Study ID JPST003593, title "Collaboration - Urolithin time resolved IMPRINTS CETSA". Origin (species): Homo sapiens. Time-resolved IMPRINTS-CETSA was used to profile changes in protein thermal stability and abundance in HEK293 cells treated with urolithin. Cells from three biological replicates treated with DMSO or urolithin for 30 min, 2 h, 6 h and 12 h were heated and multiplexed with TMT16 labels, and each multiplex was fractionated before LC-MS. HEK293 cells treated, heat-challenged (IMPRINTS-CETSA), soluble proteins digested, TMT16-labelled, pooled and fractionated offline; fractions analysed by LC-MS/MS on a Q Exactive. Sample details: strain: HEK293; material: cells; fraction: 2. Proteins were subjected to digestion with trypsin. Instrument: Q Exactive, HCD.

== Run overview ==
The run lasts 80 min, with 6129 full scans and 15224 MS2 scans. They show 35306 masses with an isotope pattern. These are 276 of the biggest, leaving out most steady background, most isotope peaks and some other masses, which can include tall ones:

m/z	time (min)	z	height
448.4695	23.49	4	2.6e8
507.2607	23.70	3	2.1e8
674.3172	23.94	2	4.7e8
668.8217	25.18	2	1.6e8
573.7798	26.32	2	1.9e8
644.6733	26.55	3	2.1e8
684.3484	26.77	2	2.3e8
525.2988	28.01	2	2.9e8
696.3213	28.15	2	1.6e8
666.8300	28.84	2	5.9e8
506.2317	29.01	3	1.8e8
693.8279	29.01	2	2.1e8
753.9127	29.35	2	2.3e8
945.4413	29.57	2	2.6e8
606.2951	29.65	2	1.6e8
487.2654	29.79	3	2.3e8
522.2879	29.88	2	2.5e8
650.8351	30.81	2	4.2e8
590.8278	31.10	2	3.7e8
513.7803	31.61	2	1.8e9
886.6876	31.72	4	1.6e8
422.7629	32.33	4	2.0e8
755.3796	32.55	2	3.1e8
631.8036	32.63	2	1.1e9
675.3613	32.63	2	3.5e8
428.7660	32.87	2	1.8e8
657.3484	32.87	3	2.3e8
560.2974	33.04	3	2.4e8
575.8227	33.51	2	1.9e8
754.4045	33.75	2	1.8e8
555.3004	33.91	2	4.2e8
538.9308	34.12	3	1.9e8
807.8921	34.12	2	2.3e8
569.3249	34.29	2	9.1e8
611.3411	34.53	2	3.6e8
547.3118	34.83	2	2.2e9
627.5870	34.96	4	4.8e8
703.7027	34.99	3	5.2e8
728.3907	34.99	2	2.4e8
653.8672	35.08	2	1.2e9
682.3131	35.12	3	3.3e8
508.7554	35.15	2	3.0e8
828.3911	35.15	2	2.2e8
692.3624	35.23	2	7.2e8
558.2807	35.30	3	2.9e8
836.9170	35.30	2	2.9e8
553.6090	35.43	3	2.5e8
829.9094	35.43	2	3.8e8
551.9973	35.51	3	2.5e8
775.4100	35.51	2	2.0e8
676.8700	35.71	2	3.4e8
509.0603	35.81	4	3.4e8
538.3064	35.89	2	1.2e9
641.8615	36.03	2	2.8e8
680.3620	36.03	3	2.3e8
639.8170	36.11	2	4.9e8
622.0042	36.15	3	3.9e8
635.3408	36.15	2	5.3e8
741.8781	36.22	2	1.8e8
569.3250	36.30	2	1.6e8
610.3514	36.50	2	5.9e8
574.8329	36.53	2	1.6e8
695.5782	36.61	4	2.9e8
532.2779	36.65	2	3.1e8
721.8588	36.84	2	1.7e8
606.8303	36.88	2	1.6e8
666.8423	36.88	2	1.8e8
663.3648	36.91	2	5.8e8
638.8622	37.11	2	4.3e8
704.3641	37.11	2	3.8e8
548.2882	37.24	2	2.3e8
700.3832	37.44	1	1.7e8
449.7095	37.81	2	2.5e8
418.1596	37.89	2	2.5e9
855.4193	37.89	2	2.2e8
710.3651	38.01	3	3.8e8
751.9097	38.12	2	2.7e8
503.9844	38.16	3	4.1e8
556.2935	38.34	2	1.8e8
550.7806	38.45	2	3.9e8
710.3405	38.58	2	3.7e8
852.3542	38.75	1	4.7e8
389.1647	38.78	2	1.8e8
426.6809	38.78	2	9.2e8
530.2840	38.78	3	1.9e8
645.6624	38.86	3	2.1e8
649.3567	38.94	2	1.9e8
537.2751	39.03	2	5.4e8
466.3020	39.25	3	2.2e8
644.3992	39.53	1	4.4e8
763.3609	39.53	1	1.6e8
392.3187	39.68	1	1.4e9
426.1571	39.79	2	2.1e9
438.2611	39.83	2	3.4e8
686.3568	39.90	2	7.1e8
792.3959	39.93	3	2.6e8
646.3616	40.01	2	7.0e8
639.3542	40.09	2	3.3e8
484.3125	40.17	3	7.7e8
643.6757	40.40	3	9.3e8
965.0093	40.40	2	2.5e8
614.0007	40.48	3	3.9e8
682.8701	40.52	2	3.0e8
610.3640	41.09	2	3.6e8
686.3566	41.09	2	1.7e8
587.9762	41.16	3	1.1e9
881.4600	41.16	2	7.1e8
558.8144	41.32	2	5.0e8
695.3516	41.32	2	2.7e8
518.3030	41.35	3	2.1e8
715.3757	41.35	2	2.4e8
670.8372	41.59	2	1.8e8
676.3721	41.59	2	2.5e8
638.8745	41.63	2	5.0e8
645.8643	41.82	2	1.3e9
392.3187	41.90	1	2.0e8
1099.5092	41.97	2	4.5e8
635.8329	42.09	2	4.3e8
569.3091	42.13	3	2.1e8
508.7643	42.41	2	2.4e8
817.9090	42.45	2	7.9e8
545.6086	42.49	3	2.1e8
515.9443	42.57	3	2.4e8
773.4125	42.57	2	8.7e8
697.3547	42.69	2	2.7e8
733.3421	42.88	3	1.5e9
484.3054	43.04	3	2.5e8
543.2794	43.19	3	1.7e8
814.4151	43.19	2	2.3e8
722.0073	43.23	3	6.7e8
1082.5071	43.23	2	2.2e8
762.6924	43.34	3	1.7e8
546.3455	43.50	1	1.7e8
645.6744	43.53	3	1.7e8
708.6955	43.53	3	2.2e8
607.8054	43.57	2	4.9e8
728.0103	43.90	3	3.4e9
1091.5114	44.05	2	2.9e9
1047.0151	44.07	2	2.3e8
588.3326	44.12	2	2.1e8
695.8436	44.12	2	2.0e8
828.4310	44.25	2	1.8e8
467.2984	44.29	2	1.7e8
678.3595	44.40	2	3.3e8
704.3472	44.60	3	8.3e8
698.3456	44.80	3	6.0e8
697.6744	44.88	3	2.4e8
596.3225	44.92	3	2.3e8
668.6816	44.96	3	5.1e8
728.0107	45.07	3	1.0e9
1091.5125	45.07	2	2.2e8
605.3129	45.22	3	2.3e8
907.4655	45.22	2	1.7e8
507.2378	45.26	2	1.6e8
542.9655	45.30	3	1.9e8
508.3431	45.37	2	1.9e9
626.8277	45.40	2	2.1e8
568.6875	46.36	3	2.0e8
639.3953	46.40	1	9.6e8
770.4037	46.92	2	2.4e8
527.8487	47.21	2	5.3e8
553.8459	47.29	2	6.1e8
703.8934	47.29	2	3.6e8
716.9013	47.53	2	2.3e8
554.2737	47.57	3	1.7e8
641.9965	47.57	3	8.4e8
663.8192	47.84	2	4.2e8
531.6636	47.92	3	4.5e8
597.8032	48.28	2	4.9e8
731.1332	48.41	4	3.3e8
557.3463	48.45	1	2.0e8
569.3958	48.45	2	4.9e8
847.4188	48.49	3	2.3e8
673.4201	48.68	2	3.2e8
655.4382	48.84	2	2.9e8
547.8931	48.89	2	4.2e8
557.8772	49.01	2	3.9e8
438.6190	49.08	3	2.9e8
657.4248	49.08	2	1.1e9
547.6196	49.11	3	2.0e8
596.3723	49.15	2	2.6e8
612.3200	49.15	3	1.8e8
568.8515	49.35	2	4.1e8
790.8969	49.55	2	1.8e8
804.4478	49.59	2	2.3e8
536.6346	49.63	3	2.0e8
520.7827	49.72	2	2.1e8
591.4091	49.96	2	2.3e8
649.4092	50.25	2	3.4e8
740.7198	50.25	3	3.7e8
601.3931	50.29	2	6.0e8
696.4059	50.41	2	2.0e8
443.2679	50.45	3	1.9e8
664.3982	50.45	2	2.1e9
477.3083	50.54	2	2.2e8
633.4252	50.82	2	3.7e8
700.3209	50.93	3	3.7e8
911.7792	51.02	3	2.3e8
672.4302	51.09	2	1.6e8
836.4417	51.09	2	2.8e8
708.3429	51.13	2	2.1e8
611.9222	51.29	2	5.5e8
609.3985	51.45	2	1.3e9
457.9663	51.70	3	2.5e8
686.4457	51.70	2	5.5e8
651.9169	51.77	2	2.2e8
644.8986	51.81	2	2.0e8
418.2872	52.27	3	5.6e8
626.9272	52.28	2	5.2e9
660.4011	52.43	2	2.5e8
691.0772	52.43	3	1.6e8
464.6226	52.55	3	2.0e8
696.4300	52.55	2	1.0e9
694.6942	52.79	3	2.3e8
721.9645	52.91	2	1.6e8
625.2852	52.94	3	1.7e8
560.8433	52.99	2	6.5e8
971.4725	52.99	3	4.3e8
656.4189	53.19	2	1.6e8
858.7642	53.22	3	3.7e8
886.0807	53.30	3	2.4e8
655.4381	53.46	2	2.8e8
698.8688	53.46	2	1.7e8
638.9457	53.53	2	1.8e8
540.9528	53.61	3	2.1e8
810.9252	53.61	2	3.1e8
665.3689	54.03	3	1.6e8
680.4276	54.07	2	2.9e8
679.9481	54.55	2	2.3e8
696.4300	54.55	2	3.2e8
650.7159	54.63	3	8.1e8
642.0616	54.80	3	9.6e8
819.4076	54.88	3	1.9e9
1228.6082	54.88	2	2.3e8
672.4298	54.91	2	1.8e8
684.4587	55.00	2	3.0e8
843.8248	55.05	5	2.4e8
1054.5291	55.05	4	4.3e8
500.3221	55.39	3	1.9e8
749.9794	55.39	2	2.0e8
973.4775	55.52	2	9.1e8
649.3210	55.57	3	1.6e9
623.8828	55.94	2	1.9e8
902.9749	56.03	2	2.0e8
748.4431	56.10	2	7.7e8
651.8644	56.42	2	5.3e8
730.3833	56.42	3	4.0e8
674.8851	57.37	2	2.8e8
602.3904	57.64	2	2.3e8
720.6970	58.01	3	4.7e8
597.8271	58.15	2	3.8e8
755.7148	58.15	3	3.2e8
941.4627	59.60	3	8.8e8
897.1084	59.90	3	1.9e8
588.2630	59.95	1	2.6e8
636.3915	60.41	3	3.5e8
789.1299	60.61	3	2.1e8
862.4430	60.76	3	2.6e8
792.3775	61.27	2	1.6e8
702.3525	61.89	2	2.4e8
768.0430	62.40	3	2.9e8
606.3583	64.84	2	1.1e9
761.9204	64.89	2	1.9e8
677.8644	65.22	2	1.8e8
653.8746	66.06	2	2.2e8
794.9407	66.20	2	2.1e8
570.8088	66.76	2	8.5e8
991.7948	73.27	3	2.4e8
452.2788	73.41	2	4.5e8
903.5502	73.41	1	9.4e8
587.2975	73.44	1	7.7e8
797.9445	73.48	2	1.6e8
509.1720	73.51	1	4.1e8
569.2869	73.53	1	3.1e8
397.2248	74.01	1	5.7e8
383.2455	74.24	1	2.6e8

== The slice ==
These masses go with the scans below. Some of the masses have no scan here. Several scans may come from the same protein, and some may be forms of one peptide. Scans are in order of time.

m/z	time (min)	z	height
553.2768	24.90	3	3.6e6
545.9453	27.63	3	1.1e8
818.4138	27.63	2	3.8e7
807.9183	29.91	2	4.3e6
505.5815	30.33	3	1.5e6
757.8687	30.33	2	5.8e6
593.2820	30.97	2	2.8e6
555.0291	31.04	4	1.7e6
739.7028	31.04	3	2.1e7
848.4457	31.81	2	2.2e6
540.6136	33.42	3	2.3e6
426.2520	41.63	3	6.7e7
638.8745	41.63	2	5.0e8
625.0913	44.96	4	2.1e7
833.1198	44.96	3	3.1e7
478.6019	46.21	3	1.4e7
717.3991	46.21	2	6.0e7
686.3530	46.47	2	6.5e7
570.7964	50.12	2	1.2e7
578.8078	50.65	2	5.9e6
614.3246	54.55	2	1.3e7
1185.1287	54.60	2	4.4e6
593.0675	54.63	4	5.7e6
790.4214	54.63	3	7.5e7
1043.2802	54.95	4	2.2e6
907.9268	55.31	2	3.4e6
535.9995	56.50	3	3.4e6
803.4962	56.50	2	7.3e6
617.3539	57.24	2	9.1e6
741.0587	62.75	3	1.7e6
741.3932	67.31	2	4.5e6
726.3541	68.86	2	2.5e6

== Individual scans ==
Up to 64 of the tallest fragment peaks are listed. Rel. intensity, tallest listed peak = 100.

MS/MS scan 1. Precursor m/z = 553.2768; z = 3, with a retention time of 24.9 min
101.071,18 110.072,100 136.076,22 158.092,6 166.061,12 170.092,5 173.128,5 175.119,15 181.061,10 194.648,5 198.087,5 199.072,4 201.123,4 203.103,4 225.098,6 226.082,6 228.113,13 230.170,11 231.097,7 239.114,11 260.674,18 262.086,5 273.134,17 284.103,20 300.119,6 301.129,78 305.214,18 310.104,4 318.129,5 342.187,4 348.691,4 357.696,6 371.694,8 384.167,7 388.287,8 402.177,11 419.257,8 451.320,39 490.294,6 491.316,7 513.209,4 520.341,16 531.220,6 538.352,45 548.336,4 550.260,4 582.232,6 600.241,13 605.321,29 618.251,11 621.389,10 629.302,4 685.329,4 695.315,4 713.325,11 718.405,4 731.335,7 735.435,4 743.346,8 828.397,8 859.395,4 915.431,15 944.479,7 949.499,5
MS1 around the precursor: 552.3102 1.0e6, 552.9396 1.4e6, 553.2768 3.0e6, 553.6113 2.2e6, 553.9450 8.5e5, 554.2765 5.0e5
Labelled peaks: 101.071: imm Q | 110.072: imm H | 136.076: imm Y | 173.128: int SL-CO | 201.123: int SL | 203.103: int TE-CO | 231.097: int TE | 239.114: int HT | 260.674: y2-H2O 2+ | 262.086: int NM[Oxidation] | 273.134: a2 | 300.119: int TES-H2O | 301.129: b2 | 305.214: cleaved tag | 318.129: int TES | 384.167: b3-H2O | 402.177: b3 | 451.320: y1 | 513.209: b4-H2O | 520.341: y2-H2O | 531.220: b4 | 538.352: y2 | 600.241: b5-H2O | 618.251: b5 | 621.389: y3-CH4SO | 713.325: b6-H2O | 731.335: b6 | 735.435: y4-CH4SO | 859.395: b7
Likeliest peptide: YHTESLQNM[Oxidation]SK[TMTpro] (confidence 99%)

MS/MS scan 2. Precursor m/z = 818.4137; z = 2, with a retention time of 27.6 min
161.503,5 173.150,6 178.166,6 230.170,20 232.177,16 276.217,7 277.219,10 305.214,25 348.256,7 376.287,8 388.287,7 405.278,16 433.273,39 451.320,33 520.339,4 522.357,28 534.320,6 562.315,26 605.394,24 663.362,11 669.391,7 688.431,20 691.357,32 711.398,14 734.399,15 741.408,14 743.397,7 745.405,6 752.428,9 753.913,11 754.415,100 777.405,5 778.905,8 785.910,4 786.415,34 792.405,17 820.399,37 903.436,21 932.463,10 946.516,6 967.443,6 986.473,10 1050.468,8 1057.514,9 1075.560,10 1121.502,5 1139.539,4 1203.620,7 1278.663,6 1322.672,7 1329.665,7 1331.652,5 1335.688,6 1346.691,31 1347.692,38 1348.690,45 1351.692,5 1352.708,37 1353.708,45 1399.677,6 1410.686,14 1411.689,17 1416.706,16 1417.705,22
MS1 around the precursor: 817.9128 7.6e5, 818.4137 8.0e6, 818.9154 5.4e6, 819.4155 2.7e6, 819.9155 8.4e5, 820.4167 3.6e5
Labelled peaks: 305.214: cleaved tag | 405.278: a1 | 433.273: b1 | 451.320: y1 | 522.357: y2 | 534.320: a2 | 562.315: b2 | 605.394: y3-CH4SO | 663.362: a3 | 669.391: y3 | 691.357: b3 | 752.428: y4-CH4SO | 786.415: prec-CH4SO 2+ | 792.405: a4 | 820.399: b4 | 903.436: b5-CH4SO | 967.443: b5 | 1050.468: b6-CH4SO | 1121.502: b7-CH4SO
Likeliest peptide: [TMTpro]-QEEEM[Oxidation]M[Oxidation]AK[TMTpro] (confidence 99%)

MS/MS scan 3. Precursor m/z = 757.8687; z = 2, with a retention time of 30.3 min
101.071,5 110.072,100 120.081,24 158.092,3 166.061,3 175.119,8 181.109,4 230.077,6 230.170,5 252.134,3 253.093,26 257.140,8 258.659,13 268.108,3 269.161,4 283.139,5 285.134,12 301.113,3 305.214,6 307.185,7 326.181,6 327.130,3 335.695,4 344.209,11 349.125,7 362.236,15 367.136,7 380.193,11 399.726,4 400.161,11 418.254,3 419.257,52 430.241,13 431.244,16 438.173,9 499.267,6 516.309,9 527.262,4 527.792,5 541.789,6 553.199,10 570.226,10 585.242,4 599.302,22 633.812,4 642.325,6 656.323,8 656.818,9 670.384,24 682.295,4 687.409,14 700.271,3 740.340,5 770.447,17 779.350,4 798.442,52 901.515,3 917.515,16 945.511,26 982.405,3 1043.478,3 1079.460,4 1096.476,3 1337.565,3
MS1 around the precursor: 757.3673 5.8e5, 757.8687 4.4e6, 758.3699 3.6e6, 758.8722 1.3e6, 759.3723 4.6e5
Labelled peaks: 101.071: imm Q | 110.072: imm H | 120.081: imm F | 230.077: int DN | 252.134: int GPP | 253.093: int HD | 257.140: int FH-CO | 283.139: int PGQ | 285.134: int FH | 301.113: y3-NH3 | 305.214: cleaved tag | 362.236: b1 | 367.136: int HDN | 380.193: int PPGQ | 400.161: int FHD | 419.257: b2 | 438.173: int HDNA | 516.309: b3 | 527.262: int PPGQF | 541.789: b8 2+ | 553.199: y5-NH3 | 570.226: y5 | 599.302: b9 2+ | 656.323: b10 2+ | 670.384: b5 | 682.295: int PGQFHD | 700.271: y6-NH3 | 770.447: a6 | 798.442: b6 | 917.515: a7 | 945.511: b7 | 982.405: y9-NH3 | 1079.460: y10-NH3 | 1096.476: y10
Likeliest peptide: [TMTpro]-GGPPGQFHDNAN (confidence 99%)

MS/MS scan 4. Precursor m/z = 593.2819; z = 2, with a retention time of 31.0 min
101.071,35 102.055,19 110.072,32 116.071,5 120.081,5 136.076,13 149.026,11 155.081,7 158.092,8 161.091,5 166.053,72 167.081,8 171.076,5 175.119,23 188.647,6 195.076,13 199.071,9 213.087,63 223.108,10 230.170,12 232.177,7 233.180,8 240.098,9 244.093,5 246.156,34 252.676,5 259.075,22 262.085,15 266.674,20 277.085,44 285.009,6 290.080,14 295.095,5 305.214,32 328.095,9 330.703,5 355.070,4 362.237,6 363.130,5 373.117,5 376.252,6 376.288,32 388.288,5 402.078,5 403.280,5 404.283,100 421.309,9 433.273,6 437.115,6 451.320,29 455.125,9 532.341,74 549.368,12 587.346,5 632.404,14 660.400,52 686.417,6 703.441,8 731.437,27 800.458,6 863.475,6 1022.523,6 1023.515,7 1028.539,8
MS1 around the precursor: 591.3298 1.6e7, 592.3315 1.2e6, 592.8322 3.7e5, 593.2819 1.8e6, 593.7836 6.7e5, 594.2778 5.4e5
Labelled peaks: 101.071: imm Q | 102.055: imm E | 166.053: y1 | 262.085: int C[Carbamidomethyl]E-CO | 277.085: y2-H2O | 290.080: int C[Carbamidomethyl]E | 295.095: y2 | 305.214: cleaved tag | 376.288: a1 | 404.283: b1 | 437.115: y3-H2O | 455.125: y3 | 532.341: b2 | 632.404: a3 | 660.400: b3 | 703.441: a4 | 731.437: b4
Likeliest peptide: [TMTpro]-VQQAC[Carbamidomethyl]EM[Oxidation] (confidence 99%)

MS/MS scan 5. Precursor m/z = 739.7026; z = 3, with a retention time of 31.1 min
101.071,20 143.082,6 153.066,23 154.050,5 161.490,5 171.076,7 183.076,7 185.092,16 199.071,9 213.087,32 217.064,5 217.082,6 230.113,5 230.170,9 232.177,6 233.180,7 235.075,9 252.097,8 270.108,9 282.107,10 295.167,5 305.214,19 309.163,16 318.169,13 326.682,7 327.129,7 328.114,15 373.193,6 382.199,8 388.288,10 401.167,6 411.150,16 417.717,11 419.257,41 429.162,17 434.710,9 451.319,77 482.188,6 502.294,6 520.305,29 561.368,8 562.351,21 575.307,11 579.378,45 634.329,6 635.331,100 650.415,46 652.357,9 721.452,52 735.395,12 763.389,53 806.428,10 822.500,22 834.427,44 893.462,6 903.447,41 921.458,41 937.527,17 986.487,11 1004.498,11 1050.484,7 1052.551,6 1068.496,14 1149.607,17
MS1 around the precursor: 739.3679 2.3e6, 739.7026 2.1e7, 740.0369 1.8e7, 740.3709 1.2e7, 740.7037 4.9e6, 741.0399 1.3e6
Labelled peaks: 101.071: imm Q | 143.082: int AA | 185.092: int PD-CO | 199.071: int TD-H2O | 213.087: int PD | 217.064: int SM[Oxidation]-H2O | 217.082: int TD | 235.075: int SM[Oxidation] | 305.214: cleaved tag | 328.114: int PDN[Deamidated] | 419.257: b1 | 429.162: int PDN[Deamidated]T | 451.319: y1 | 502.294: b2-H2O | 520.305: b2 | 561.368: y2-H2O | 562.351: y2-NH3 | 575.307: y8 2+ | 579.378: y2 | 635.331: b3 | 650.415: y3 | 721.452: y4 | 735.395: a4 | 763.389: b4 | 806.428: a5 | 822.500: y5 | 834.427: b5 | 893.462: a6 | 903.447: b6-H2O | 921.458: b6 | 937.527: y6 | 1004.498: b7-CH4SO | 1050.484: b7-H2O | 1052.551: y7 | 1068.496: b7 | 1149.607: y8
Likeliest peptide: [TMTpro]-NTDQASM[Oxidation]PDN[Deamidated]TAAQK[TMTpro] (confidence 99%)

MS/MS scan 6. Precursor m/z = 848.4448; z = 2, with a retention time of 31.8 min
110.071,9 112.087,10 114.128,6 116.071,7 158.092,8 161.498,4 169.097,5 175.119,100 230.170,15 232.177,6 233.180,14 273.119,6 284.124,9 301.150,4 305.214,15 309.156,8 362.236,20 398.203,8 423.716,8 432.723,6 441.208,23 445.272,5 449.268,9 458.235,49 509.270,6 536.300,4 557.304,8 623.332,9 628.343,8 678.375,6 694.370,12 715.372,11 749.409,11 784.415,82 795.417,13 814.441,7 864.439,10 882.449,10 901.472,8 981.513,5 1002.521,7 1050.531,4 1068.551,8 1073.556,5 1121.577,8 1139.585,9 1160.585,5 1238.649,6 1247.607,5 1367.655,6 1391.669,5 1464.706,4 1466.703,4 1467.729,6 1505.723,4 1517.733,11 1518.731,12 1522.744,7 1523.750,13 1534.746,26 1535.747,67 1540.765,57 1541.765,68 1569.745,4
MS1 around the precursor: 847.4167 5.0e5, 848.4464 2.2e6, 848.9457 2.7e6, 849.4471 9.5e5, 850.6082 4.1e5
Labelled peaks: 112.087: imm R-NH3 | 158.092: y1-NH3 | 169.097: int PA | 175.119: y1 | 273.119: y2-NH3 | 284.124: int PAD | 305.214: cleaved tag | 362.236: b1 | 441.208: y4-NH3 | 449.268: b2 | 458.235: y4 | 536.300: b3 | 557.304: y5 | 623.332: b4 | 628.343: y6 | 694.370: b5 | 715.372: y7 | 795.417: b6 | 814.441: y8 | 864.439: b7-H2O | 882.449: b7 | 901.472: y9 | 981.513: b8 | 1002.521: y10 | 1050.531: b9-H2O | 1068.551: b9 | 1073.556: y11 | 1121.577: b10-H2O | 1139.585: b10 | 1160.585: y12 | 1238.649: b11
Likeliest peptide: [TMTpro]-GSSSATSVSAVPADR (confidence 99%)

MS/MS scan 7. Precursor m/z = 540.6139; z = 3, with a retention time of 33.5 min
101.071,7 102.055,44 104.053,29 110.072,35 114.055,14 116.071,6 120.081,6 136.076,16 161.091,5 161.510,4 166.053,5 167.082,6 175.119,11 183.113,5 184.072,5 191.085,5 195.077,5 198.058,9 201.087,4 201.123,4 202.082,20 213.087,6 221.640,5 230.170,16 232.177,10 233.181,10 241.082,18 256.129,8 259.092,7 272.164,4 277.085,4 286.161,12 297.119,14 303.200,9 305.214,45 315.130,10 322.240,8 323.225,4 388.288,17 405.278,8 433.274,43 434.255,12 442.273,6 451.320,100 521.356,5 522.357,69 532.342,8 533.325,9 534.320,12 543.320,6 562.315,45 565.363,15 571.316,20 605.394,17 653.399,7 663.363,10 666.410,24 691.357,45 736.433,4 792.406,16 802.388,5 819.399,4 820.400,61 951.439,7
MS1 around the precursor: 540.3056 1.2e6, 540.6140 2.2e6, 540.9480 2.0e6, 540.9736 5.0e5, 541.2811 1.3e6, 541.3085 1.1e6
Against scan 2, the neutral mass is about 15.99 Da lighter. Shared peaks include that scan's b1, b2, b3, b4, y1 and y2. Shifted by that mass: scan 2's y3 to 653.399.
Labelled peaks: 101.071: imm Q | 102.055: imm E | 104.053: imm M | 241.082: int EE-H2O | 259.092: int EE | 277.085: int EM[Oxidation] | 305.214: cleaved tag | 405.278: a1 | 433.274: b1 | 451.320: y1 | 522.357: y2 | 534.320: a2 | 562.315: b2 | 653.399: y3 | 663.363: a3 | 691.357: b3 | 736.433: y4-CH4SO | 792.406: a4 | 802.388: b4-H2O | 820.400: b4
Likeliest peptide: [TMTpro]-QEEEM[Oxidation]MAK[TMTpro] (confidence 60%); or [TMTpro]-QEEEMM[Oxidation]AK[TMTpro] (confidence 40%)

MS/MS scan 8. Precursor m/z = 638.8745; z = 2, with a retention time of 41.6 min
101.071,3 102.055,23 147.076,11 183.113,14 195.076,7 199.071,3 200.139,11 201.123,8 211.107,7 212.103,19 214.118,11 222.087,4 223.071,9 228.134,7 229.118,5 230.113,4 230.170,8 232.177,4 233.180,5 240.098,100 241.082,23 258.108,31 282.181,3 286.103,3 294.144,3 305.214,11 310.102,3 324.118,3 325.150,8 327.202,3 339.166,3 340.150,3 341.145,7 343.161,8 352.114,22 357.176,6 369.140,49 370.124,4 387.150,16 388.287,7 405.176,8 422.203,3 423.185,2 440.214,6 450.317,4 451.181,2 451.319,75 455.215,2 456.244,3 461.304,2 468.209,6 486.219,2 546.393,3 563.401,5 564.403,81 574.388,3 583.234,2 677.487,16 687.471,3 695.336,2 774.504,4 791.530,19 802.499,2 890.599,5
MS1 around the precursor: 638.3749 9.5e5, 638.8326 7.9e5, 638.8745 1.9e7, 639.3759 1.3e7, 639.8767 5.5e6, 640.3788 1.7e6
Labelled peaks: 101.071: imm Q | 102.055: a1 | 200.139: int NI-CO | 201.123: int EV-CO | 211.107: int EV-H2O | 214.118: int VN | 228.134: int NI | 229.118: int EV | 230.113: a2 | 240.098: b2-H2O | 241.082: b2-NH3 | 258.108: b2 | 305.214: cleaved tag | 325.150: int EVN-H2O | 327.202: int VNI | 339.166: int QEV-H2O | 343.161: int EVN | 357.176: int QEV | 369.140: b3-H2O | 370.124: b3-NH3 | 387.150: b3 | 451.319: y1 | 456.244: int EVNI | 468.209: b4-H2O | 486.219: b4 | 546.393: y2-H2O | 564.403: y2 | 583.234: b5-NH3 | 677.487: y3 | 695.336: b6-H2O | 774.504: y4-NH3 | 791.530: y4 | 890.599: y5
Likeliest peptide: EQEVNILK[TMTpro] (confidence 99%)

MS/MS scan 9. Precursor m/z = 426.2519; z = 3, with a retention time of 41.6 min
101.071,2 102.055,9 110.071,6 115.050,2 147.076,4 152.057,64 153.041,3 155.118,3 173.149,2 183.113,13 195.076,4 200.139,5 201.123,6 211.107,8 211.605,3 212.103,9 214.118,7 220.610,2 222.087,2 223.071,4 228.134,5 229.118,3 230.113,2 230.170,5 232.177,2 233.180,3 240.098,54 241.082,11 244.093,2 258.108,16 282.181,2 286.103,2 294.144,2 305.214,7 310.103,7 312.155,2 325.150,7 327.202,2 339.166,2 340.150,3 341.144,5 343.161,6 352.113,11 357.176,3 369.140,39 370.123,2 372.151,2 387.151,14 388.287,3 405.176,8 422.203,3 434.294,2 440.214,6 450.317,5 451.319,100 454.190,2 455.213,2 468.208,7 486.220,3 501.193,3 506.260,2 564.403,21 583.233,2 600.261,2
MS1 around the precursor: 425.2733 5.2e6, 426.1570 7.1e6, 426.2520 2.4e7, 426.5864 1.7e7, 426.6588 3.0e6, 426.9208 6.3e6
The same neutral mass as scan 8, at another charge and at about the same time. Recurring here: scan 8's b2, b3, b4, y1 and y2.
Labelled peaks: 101.071: imm Q | 102.055: a1 | 200.139: int NI-CO | 201.123: int EV-CO | 211.107: int EV-H2O | 214.118: int VN | 228.134: int NI | 229.118: int EV | 230.113: a2 | 240.098: b2-H2O | 241.082: b2-NH3 | 258.108: b2 | 305.214: cleaved tag | 325.150: int EVN-H2O | 327.202: int VNI | 339.166: int QEV-H2O | 343.161: int EVN | 357.176: int QEV | 369.140: b3-H2O | 370.123: b3-NH3 | 387.151: b3 | 434.294: y1-NH3 | 451.319: y1 | 468.208: b4-H2O | 486.220: b4 | 564.403: y2 | 583.233: b5-NH3 | 600.261: b5
Likeliest peptide: EQEVNILK[TMTpro] (confidence 99%)

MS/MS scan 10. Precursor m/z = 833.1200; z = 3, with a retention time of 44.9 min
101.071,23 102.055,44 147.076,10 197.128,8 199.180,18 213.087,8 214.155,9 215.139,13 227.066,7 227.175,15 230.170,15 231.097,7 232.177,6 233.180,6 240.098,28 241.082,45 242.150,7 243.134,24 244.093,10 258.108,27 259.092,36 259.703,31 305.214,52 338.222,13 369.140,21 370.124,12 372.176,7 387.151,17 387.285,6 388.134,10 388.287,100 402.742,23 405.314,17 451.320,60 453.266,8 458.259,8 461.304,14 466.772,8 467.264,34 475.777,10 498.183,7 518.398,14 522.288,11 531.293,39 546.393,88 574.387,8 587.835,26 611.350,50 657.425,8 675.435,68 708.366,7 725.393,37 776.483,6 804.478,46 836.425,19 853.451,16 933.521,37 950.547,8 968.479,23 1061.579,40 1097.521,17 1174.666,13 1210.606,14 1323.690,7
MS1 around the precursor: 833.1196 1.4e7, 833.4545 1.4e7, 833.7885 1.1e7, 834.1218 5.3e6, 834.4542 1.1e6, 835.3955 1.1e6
Labelled peaks: 101.071: imm Q | 102.055: imm E | 199.180: int II-CO | 214.155: int QI-CO | 215.139: int LE-CO | 227.175: int II | 231.097: int EE-CO | 240.098: int EQ-H2O | 241.082: int EE-H2O | 242.150: int QI | 243.134: int LE | 244.093: int DQ | 258.108: int EQ | 259.092: int EE | 305.214: cleaved tag | 338.222: b3 2+ | 369.140: int EEQ-H2O | 370.124: int EEE-H2O | 372.176: int LEE | 387.151: int EEQ | 388.134: int EEE | 402.742: b4 2+ | 405.314: a1 | 451.320: y1 | 458.259: b5-H2O 2+ | 467.264: b5 2+ | 518.398: a2 | 522.288: b6-H2O 2+ | 531.293: b6 2+ | 546.393: b2 | 587.835: b7 2+ | 611.350: y2 | 657.425: b3-H2O | 675.435: b3 | 708.366: y3-NH3 | 725.393: y3 | 776.483: a4 | 804.478: b4 | 836.425: y4-NH3 | 853.451: y4 | 933.521: b5 | 968.479: y5 | 1061.579: b6 | 1097.521: y6 | 1174.666: b7 | 1210.606: y7 | 1323.690: y8
Likeliest peptide: K[TMTpro]LEEEQIILEDQNC[Carbamidomethyl]K[TMTpro] (confidence 95%)

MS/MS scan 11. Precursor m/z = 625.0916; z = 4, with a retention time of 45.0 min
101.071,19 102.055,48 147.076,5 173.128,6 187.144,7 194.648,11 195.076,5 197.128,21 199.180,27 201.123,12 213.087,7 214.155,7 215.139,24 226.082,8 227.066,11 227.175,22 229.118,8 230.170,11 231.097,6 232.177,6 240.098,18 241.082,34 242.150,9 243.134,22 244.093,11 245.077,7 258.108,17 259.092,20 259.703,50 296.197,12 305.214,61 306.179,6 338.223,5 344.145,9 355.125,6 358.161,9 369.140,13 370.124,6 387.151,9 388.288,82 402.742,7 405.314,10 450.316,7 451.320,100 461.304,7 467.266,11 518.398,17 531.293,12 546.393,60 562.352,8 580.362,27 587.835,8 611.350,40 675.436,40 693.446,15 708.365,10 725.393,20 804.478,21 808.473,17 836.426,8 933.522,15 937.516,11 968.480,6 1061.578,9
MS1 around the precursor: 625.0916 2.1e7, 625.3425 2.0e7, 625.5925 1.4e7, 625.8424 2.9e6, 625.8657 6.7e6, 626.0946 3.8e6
The same neutral mass as scan 10, in a different charge state and at about the same time. Shared peaks include scan 10's b5 2+, b6, b6 2+, b7 2+, y1, y2, y3 and y5.
Labelled peaks: 101.071: imm Q | 102.055: imm E | 305.214: cleaved tag | 306.179: y2 2+ | 338.223: b3 2+ | 358.161: int LED | 369.140: int EEQ-H2O | 387.151: int EEQ | 402.742: b4 2+ | 405.314: a1 | 451.320: y1 | 467.266: b5 2+ | 518.398: a2 | 531.293: b6 2+ | 546.393: b2 | 587.835: b7 2+ | 611.350: y2 | 675.436: b3 | 708.365: y3-NH3 | 725.393: y3 | 804.478: b4 | 836.426: y4-NH3 | 933.522: b5 | 968.480: y5 | 1061.578: b6
Likeliest peptide: K[TMTpro]LEEEQIILEDQNC[Carbamidomethyl]K[TMTpro] (confidence 95%)

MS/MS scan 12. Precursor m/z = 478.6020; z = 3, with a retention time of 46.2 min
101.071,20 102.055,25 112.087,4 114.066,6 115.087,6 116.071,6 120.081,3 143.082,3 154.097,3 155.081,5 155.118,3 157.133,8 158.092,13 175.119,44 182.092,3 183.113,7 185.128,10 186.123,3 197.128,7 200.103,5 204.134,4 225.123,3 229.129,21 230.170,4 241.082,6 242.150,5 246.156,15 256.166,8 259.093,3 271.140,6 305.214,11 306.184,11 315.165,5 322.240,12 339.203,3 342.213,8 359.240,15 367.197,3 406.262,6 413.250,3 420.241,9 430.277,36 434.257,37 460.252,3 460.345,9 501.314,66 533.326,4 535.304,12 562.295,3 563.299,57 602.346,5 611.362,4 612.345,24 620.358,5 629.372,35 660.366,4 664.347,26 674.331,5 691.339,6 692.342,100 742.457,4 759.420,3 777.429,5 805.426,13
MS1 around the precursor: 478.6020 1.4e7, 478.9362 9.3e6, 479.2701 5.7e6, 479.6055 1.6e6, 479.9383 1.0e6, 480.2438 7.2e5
Labelled peaks: 101.071: imm Q | 102.055: imm E | 112.087: imm R-NH3 | 115.087: int AA-CO | 143.082: int AA | 157.133: int AL-CO | 158.092: y1-NH3 | 175.119: y1 | 185.128: int AL | 200.103: int QA | 229.129: y2-NH3 | 241.082: int EE-H2O | 242.150: int LQ | 246.156: y2 | 256.166: int AAL | 259.093: int EE | 271.140: int QAA | 305.214: cleaved tag | 342.213: y3-NH3 | 359.240: y3 | 406.262: a1 | 413.250: y4-NH3 | 430.277: y4 | 434.257: b1 | 501.314: y5 | 535.304: a2 | 563.299: b2 | 612.345: y6-NH3 | 629.372: y6 | 664.347: a3 | 674.331: b3-H2O | 692.342: b3 | 742.457: y7 | 777.429: a4 | 805.426: b4
Likeliest peptide: [TMTpro]-EEELQAALAR (confidence 99%)

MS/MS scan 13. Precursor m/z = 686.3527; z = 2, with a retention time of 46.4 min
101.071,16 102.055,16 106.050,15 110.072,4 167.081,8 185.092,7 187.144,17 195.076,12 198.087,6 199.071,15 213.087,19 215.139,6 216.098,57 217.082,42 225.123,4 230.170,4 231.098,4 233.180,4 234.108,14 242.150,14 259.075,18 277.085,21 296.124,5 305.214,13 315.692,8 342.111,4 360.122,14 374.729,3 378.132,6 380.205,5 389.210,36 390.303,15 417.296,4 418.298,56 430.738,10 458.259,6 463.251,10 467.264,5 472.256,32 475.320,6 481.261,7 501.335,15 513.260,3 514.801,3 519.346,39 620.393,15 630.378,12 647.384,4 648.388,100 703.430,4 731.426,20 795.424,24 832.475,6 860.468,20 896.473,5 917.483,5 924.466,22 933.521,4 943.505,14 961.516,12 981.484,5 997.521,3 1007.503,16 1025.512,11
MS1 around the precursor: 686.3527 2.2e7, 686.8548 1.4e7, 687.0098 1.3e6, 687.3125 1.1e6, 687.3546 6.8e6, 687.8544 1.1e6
Labelled peaks: 101.071: imm Q | 102.055: imm E | 106.050: y1 | 187.144: int TL-CO | 213.087: int TE-H2O | 215.139: int TL | 216.098: y2-H2O | 217.082: y2-NH3 | 231.098: int TE | 234.108: y2 | 242.150: int LQ | 259.075: int EM[Oxidation]-H2O | 277.085: int EM[Oxidation] | 305.214: cleaved tag | 360.122: int TEM[Oxidation]-H2O | 378.132: int TEM[Oxidation] | 390.303: a1 | 418.298: b1 | 501.335: b2-H2O | 519.346: b2 | 620.393: a3 | 630.378: b3-H2O | 648.388: b3 | 731.426: b4-CH4SO | 795.424: b4 | 860.468: b5-CH4SO | 896.473: a5 | 924.466: b5 | 961.516: b6-CH4SO | 997.521: a6 | 1007.503: b6-H2O | 1025.512: b6
Likeliest peptide: [TMTpro]-LTEM[Oxidation]ETLQS (confidence 99%)

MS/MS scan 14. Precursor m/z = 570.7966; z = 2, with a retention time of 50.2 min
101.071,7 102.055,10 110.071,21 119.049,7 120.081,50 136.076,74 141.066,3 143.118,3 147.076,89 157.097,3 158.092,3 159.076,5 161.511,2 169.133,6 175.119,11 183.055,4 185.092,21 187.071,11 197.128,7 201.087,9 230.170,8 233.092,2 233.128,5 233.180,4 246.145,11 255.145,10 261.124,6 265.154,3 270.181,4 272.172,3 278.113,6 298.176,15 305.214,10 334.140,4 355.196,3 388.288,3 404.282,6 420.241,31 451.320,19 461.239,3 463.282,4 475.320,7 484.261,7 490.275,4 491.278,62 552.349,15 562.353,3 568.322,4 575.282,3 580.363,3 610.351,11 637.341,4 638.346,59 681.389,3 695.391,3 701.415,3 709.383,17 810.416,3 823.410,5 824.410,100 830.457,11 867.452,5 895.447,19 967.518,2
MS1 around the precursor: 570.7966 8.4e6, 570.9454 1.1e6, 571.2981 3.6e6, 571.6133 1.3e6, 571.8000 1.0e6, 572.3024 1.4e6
Labelled peaks: 101.071: imm Q | 120.081: imm F | 147.076: y1 | 159.076: int AD-CO | 187.071: int AD | 246.145: y2 | 305.214: cleaved tag | 334.140: int FAD | 420.241: b1 | 463.282: a2 | 491.278: b2 | 610.351: a3 | 638.346: b3 | 681.389: a4 | 709.383: b4 | 824.410: b5 | 867.452: a6 | 895.447: b6
Likeliest peptide: [TMTpro]-DAFADAVQ (confidence 99%)

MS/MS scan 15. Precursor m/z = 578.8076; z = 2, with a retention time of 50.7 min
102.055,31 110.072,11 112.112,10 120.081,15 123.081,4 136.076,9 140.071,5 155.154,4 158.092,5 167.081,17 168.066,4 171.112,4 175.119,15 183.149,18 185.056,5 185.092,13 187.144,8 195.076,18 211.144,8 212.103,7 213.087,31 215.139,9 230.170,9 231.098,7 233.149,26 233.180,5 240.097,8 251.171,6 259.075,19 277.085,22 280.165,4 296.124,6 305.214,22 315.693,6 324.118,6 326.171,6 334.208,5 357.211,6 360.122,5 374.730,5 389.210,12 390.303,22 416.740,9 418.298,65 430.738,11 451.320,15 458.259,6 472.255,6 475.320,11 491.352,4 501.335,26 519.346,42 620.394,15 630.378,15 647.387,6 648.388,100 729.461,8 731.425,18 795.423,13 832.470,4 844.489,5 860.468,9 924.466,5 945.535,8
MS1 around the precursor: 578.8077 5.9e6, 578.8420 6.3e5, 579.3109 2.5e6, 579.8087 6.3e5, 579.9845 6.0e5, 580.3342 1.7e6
Relative to scan 13, this peptide measures about 215.09 Da lighter. The peaks in common include that scan's b1, b2, b3, b4 and b5.
Labelled peaks: 102.055: imm E | 215.139: y2-H2O | 233.149: y2 | 305.214: cleaved tag | 390.303: a1 | 418.298: b1 | 491.352: a2 | 501.335: b2-H2O | 519.346: b2 | 620.394: a3 | 630.378: b3-H2O | 648.388: b3 | 731.425: b4-CH4SO | 795.423: b4 | 860.468: b5-CH4SO | 924.466: b5
Likeliest peptide: [TMTpro]-LTEM[Oxidation]ETL (confidence 98%)

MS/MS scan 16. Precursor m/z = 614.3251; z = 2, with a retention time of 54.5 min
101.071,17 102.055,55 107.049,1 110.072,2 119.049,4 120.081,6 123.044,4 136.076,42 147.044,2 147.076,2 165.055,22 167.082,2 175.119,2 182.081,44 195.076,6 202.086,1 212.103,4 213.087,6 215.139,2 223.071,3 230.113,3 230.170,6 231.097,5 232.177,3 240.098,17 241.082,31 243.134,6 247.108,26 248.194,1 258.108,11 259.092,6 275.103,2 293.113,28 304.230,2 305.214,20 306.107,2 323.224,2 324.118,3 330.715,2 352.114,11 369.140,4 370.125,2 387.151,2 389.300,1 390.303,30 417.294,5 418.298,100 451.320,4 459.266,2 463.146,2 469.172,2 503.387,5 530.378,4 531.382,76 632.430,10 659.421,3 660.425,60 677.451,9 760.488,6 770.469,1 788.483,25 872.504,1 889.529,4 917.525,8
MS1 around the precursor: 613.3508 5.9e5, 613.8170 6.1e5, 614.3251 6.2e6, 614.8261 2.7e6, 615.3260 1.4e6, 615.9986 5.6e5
Labelled peaks: 101.071: imm Q | 102.055: imm E | 136.076: imm Y | 182.081: y1 | 215.139: int LE-CO | 230.113: int EQ-CO | 231.097: int EE-CO | 240.098: int EQ-H2O | 241.082: int EE-H2O | 243.134: int LE | 258.108: int EQ | 259.092: int EE | 293.113: y2-H2O | 305.214: cleaved tag | 369.140: int EQE-H2O | 387.151: int EQE | 390.303: a1 | 418.298: b1 | 503.387: a2 | 531.382: b2 | 632.430: a3 | 660.425: b3 | 760.488: a4 | 770.469: b4-H2O | 788.483: b4 | 889.529: a5 | 917.525: b5
Likeliest peptide: [TMTpro]-ILEQEEY (confidence 65%); or [TMTpro]-LIEQEEY (confidence 30%)

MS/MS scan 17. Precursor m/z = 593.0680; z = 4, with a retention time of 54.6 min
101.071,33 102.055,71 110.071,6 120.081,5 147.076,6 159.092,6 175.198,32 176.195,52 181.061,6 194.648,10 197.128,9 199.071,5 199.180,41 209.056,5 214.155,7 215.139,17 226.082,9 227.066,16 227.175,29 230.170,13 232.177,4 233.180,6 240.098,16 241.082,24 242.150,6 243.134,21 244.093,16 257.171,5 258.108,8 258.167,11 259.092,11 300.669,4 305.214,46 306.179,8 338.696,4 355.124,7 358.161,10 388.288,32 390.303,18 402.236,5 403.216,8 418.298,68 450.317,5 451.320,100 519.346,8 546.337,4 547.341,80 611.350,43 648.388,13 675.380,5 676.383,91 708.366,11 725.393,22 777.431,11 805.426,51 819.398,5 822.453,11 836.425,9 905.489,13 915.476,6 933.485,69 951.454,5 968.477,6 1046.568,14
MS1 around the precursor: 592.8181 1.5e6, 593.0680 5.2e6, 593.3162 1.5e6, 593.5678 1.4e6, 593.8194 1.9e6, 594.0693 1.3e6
Compared with scan 11, the neutral mass is about 128.09 Da lighter. The peaks in common include scan 11's y1, y2, y2 2+, y3 and y5. Moved by the same mass: scan 11's b2 to 418.298 (b1 here), b3 to 547.341 (b2 here), b4 to 676.383 (b3 here), b5 to 805.426 (b4 here), b6 to 933.485 (b5 here).
Labelled peaks: 101.071: imm Q | 102.055: imm E | 199.180: int II-CO | 214.155: int QI-CO | 215.139: int LE-CO | 227.175: int II | 240.098: int EQ-H2O | 241.082: int EE-H2O | 242.150: int QI | 243.134: int LE | 244.093: int DQ | 258.108: int EQ | 259.092: int EE | 305.214: cleaved tag | 306.179: y2 2+ | 358.161: int LED | 390.303: a1 | 418.298: b1 | 451.320: y1 | 519.346: a2 | 547.341: b2 | 611.350: y2 | 648.388: a3 | 676.383: b3 | 708.366: y3-NH3 | 725.393: y3 | 777.431: a4 | 805.426: b4 | 836.425: y4-NH3 | 905.489: a5 | 915.476: b5-H2O | 933.485: b5 | 951.454: y5-NH3 | 968.477: y5 | 1046.568: b6
Likeliest peptide: [TMTpro]-LEEEQIILEDQNC[Carbamidomethyl]K[TMTpro] (confidence 99%)

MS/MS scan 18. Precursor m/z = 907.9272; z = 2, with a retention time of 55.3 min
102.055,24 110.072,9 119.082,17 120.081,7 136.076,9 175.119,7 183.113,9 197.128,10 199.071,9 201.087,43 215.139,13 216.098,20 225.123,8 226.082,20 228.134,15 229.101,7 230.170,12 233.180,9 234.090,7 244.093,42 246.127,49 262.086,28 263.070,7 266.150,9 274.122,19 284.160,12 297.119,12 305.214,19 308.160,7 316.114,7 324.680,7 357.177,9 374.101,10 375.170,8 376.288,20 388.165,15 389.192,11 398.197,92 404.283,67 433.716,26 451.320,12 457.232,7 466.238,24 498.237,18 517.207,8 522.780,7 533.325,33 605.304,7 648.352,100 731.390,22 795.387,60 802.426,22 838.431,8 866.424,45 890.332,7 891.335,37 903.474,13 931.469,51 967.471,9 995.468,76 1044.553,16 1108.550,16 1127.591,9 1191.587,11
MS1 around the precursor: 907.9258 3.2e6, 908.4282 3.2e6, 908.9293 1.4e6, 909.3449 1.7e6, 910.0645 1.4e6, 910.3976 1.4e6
Labelled peaks: 102.055: imm E | 201.087: y2-H2O | 305.214: cleaved tag | 316.114: y3-NH3 | 357.177: int LNE | 375.170: int LTC[Carbamidomethyl] | 376.288: a1 | 388.165: int C[Carbamidomethyl]LN | 404.283: b1 | 517.207: int C[Carbamidomethyl]LNE | 533.325: b2 | 648.352: b3 | 731.390: b4-CH4SO | 795.387: b4 | 802.426: b5-CH4SO | 838.431: a5 | 866.424: b5 | 931.469: b6-CH4SO | 967.471: a6 | 995.468: b6 | 1044.553: b7-CH4SO | 1108.550: b7 | 1191.587: b8-H2O
Likeliest peptide: [TMTpro]-VEDM[Oxidation]AELTC[Carbamidomethyl]LNEA (confidence 99%)

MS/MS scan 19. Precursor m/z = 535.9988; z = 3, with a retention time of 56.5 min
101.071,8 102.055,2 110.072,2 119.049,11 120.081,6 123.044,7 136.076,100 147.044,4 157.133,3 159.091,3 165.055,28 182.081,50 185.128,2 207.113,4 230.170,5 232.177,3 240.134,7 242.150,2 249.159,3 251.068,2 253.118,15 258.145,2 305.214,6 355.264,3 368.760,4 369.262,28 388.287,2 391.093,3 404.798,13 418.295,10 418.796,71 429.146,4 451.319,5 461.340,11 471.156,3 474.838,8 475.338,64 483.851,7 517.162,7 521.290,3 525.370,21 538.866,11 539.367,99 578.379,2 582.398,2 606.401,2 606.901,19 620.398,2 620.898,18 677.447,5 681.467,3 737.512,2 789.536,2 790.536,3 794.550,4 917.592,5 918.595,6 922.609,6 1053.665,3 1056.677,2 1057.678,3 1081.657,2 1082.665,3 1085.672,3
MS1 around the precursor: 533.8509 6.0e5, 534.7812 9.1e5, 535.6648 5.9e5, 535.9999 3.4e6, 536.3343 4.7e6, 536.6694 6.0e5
Labelled peaks: 101.071: imm Q | 136.076: imm Y | 157.133: int LA-CO | 182.081: y1 | 185.128: int LA | 242.150: int IQ | 253.118: y2 | 305.214: cleaved tag | 369.262: b1 2+ | 418.796: b2 2+ | 475.338: b3 2+ | 539.367: b4 2+ | 620.898: b5 2+ | 677.447: b6 2+ | 737.512: b1
Likeliest peptide: [TMTpro]-K[TMTpro]VIQYLAY (confidence 99%)

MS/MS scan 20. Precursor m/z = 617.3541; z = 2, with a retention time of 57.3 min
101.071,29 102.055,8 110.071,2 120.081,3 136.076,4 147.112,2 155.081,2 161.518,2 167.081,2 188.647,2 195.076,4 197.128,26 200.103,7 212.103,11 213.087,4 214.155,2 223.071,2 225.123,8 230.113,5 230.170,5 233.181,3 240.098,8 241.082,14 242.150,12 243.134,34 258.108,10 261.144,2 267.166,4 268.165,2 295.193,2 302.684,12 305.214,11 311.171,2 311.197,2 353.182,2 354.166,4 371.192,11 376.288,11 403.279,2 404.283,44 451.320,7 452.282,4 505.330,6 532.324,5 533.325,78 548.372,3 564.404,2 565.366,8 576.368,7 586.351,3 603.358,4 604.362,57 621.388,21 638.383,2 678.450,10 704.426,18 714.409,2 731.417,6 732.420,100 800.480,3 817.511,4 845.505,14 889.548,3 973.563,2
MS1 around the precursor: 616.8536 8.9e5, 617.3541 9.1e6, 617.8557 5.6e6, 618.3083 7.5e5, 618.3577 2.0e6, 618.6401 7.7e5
Labelled peaks: 101.071: imm Q | 102.055: imm E | 200.103: int AQ | 214.155: int QL-CO | 230.113: int QE-CO | 240.098: int QE-H2O | 242.150: int QL | 243.134: y2-H2O | 258.108: int QE | 261.144: y2 | 305.214: cleaved tag | 371.192: y3-H2O | 376.288: a1 | 404.283: b1 | 505.330: a2 | 533.325: b2 | 576.368: a3 | 586.351: b3-H2O | 604.362: b3 | 704.426: a4 | 714.409: b4-H2O | 732.420: b4 | 817.511: a5 | 845.505: b5 | 973.563: b6
Likeliest peptide: [TMTpro]-VEAQLQEL (confidence 98%)

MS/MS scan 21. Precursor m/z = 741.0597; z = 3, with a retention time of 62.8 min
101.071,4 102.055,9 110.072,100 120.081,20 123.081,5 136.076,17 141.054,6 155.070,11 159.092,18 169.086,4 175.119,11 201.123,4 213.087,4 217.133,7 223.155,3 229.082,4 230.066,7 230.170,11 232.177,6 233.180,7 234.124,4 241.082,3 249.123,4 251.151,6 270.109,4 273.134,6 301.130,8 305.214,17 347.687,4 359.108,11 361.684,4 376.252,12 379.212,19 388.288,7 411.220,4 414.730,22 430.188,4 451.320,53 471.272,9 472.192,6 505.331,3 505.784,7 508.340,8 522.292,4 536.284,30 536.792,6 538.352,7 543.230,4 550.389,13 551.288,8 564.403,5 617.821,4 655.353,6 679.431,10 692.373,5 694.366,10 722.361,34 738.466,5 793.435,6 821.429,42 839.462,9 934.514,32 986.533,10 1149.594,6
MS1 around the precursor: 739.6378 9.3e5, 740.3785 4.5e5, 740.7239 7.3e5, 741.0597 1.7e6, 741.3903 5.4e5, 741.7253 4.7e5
Labelled peaks: 102.055: imm E | 110.072: imm H | 120.081: imm F | 136.076: imm Y | 159.092: imm W | 223.155: int LH-CO | 251.151: int LH | 273.134: int HY-CO | 301.130: int HY | 305.214: cleaved tag | 376.252: b1 | 451.320: y1 | 536.284: b2 | 550.389: y2 | 617.821: b7 2+ | 679.431: y3 | 694.366: a3 | 722.361: b3 | 793.435: a4 | 821.429: b4 | 839.462: y4 | 934.514: b5 | 986.533: y5 | 1149.594: y6
Likeliest peptide: [TMTpro]-AC[Carbamidomethyl]WVLHYFC[Carbamidomethyl]EVK[TMTpro] selected as M+1 (confidence 99%)

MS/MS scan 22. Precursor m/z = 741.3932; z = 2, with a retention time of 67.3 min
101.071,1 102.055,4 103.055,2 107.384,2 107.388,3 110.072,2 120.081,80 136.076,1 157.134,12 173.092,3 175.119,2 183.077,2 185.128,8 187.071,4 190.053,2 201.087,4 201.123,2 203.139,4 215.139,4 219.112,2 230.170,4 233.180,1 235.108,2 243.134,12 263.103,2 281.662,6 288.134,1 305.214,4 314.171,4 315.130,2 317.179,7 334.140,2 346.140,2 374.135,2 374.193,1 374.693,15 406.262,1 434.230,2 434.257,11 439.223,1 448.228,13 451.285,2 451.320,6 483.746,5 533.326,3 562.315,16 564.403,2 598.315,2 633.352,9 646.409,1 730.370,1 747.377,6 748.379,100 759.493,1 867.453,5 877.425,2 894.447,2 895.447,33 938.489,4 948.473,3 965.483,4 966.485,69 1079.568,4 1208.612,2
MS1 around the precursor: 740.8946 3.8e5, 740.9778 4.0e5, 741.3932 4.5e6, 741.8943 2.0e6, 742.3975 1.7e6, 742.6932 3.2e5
Labelled peaks: 101.071: imm Q | 102.055: imm E | 120.081: imm F | 173.092: int EA-CO | 183.077: int EA-H2O | 185.128: y2-H2O | 187.071: int AD | 201.087: int EA | 203.139: y2 | 215.139: int IE-CO | 219.112: int FA | 235.108: int DF-CO | 243.134: int IE | 263.103: int DF | 305.214: cleaved tag | 314.171: int AIE | 315.130: int QAD | 334.140: int ADF | 406.262: a1 | 434.257: b1 | 562.315: b2 | 633.352: b3 | 730.370: b4-H2O | 748.379: b4 | 867.453: a5 | 895.447: b5 | 938.489: a6 | 948.473: b6-H2O | 966.485: b6 | 1079.568: b7 | 1208.612: b8
Likeliest peptide: [TMTpro]-EQADFAIEALA (confidence 70%); or [TMTpro]-EQADFALEALA (confidence 30%)

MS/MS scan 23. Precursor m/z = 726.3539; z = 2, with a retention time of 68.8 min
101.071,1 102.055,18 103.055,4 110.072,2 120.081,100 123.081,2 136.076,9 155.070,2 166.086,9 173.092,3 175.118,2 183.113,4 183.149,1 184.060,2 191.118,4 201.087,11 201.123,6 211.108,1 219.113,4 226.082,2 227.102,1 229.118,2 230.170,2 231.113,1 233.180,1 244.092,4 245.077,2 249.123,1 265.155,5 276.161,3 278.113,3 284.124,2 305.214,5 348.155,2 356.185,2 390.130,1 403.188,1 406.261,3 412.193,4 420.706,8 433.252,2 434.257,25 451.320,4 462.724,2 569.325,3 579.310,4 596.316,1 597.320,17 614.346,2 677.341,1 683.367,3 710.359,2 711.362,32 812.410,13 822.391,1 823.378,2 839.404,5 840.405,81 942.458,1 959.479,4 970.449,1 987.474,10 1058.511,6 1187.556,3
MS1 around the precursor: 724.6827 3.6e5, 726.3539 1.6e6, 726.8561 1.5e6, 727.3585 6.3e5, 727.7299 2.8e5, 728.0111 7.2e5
Labelled peaks: 102.055: imm E | 120.081: imm F | 136.076: imm Y | 166.086: y1 | 173.092: int AE-CO | 191.118: int FA-CO | 201.087: int AE | 201.123: int EV-CO | 211.108: int EV-H2O | 219.113: int FA | 226.082: int NE-H2O | 229.118: int EV | 244.092: int NE | 265.155: y2 | 278.113: int YN | 305.214: cleaved tag | 348.155: int EFA | 406.261: a1 | 434.257: b1 | 569.325: a2 | 579.310: b2-H2O | 597.320: b2 | 683.367: a3 | 711.362: b3 | 812.410: a4 | 822.391: b4-H2O | 823.378: b4-NH3 | 840.405: b4 | 959.479: a5 | 970.449: b5-NH3 | 987.474: b5 | 1058.511: b6 | 1187.556: b7
Likeliest peptide: [TMTpro]-EYNEFAEVF (confidence 99%)

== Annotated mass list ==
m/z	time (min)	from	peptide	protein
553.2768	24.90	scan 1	YHTESLQNM[Oxidation]SK[TMTpro]	HEXIM1
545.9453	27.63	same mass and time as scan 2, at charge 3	[TMTpro]-QEEEM[Oxidation]M[Oxidation]AK[TMTpro]	MYH9
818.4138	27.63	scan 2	[TMTpro]-QEEEM[Oxidation]M[Oxidation]AK[TMTpro]	MYH9
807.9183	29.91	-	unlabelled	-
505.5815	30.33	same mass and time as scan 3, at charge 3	[TMTpro]-GGPPGQFHDNAN	KHSRP
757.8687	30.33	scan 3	[TMTpro]-GGPPGQFHDNAN	KHSRP
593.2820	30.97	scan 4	[TMTpro]-VQQAC[Carbamidomethyl]EM[Oxidation]	KHSRP
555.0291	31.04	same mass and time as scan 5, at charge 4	[TMTpro]-NTDQASM[Oxidation]PDN[Deamidated]TAAQK[TMTpro]	MYH9 (or a close relative)
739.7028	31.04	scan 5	[TMTpro]-NTDQASM[Oxidation]PDN[Deamidated]TAAQK[TMTpro]	MYH9 (or a close relative)
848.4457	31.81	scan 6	[TMTpro]-GSSSATSVSAVPADR	ZNF185
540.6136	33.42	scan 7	[TMTpro]-QEEEM[Oxidation]MAK[TMTpro] (site uncertain)	MYH9
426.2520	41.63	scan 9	EQEVNILK[TMTpro]	MYH9
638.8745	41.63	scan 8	EQEVNILK[TMTpro]	MYH9
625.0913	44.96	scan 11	K[TMTpro]LEEEQIILEDQNC[Carbamidomethyl]K[TMTpro]	MYH9
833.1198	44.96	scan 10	K[TMTpro]LEEEQIILEDQNC[Carbamidomethyl]K[TMTpro]	MYH9
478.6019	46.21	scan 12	[TMTpro]-EEELQAALAR	MYH9 (or a close relative)
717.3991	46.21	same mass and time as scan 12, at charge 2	[TMTpro]-EEELQAALAR	MYH9 (or a close relative)
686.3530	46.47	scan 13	[TMTpro]-LTEM[Oxidation]ETLQS	MYH9
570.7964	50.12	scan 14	[TMTpro]-DAFADAVQ	KHSRP
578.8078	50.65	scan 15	[TMTpro]-LTEM[Oxidation]ETL	MYH9
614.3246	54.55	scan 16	[TMTpro]-ILEQEEY (I or L uncertain)	MYH9 (or a close relative)
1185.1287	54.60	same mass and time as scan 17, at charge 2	[TMTpro]-LEEEQIILEDQNC[Carbamidomethyl]K[TMTpro]	MYH9
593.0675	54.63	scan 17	[TMTpro]-LEEEQIILEDQNC[Carbamidomethyl]K[TMTpro]	MYH9
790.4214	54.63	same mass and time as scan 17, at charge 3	[TMTpro]-LEEEQIILEDQNC[Carbamidomethyl]K[TMTpro]	MYH9
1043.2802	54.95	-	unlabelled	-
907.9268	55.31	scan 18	[TMTpro]-VEDM[Oxidation]AELTC[Carbamidomethyl]LNEA	MYH9 (or a close relative)
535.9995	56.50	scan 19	[TMTpro]-K[TMTpro]VIQYLAY	MYH9
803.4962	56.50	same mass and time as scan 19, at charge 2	[TMTpro]-K[TMTpro]VIQYLAY	MYH9
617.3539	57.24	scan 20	[TMTpro]-VEAQLQEL	MYH9
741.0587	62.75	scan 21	[TMTpro]-AC[Carbamidomethyl]WVLHYFC[Carbamidomethyl]EVK[TMTpro] selected as M+1	IPO7
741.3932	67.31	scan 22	[TMTpro]-EQADFAIEALA (I or L uncertain)	MYH9 (or a close relative)
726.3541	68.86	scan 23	[TMTpro]-EYNEFAEVF	IPO7

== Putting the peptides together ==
- Scans 2, 5, 7, 8, 9, 10, 11, 12, 13, 15, 16, 17, 18, 19, 20 and 22: 13 peptides of Myosin-9 (MYH9, P35579). These scans cover residues 83-95, 186-193, 359-373, 408-418, 486-492, 843-850, 868-876, 975-989, 1082-1091, 1166-1173 and 1250-1257 of its 1960 residues. 5 of the peptides could also come from a close relative.
- Scans 3, 4 and 14: 3 peptides of Far upstream element-binding protein 2 (KHSRP, Q92945). These scans cover residues 72-79, 217-228 and 292-298 of its 711 residues.
- Scans 21 and 23: 2 peptides of Importin-7 (IPO7, O95373). These scans cover residues 284-292 and 476-487 of its 1038 residues.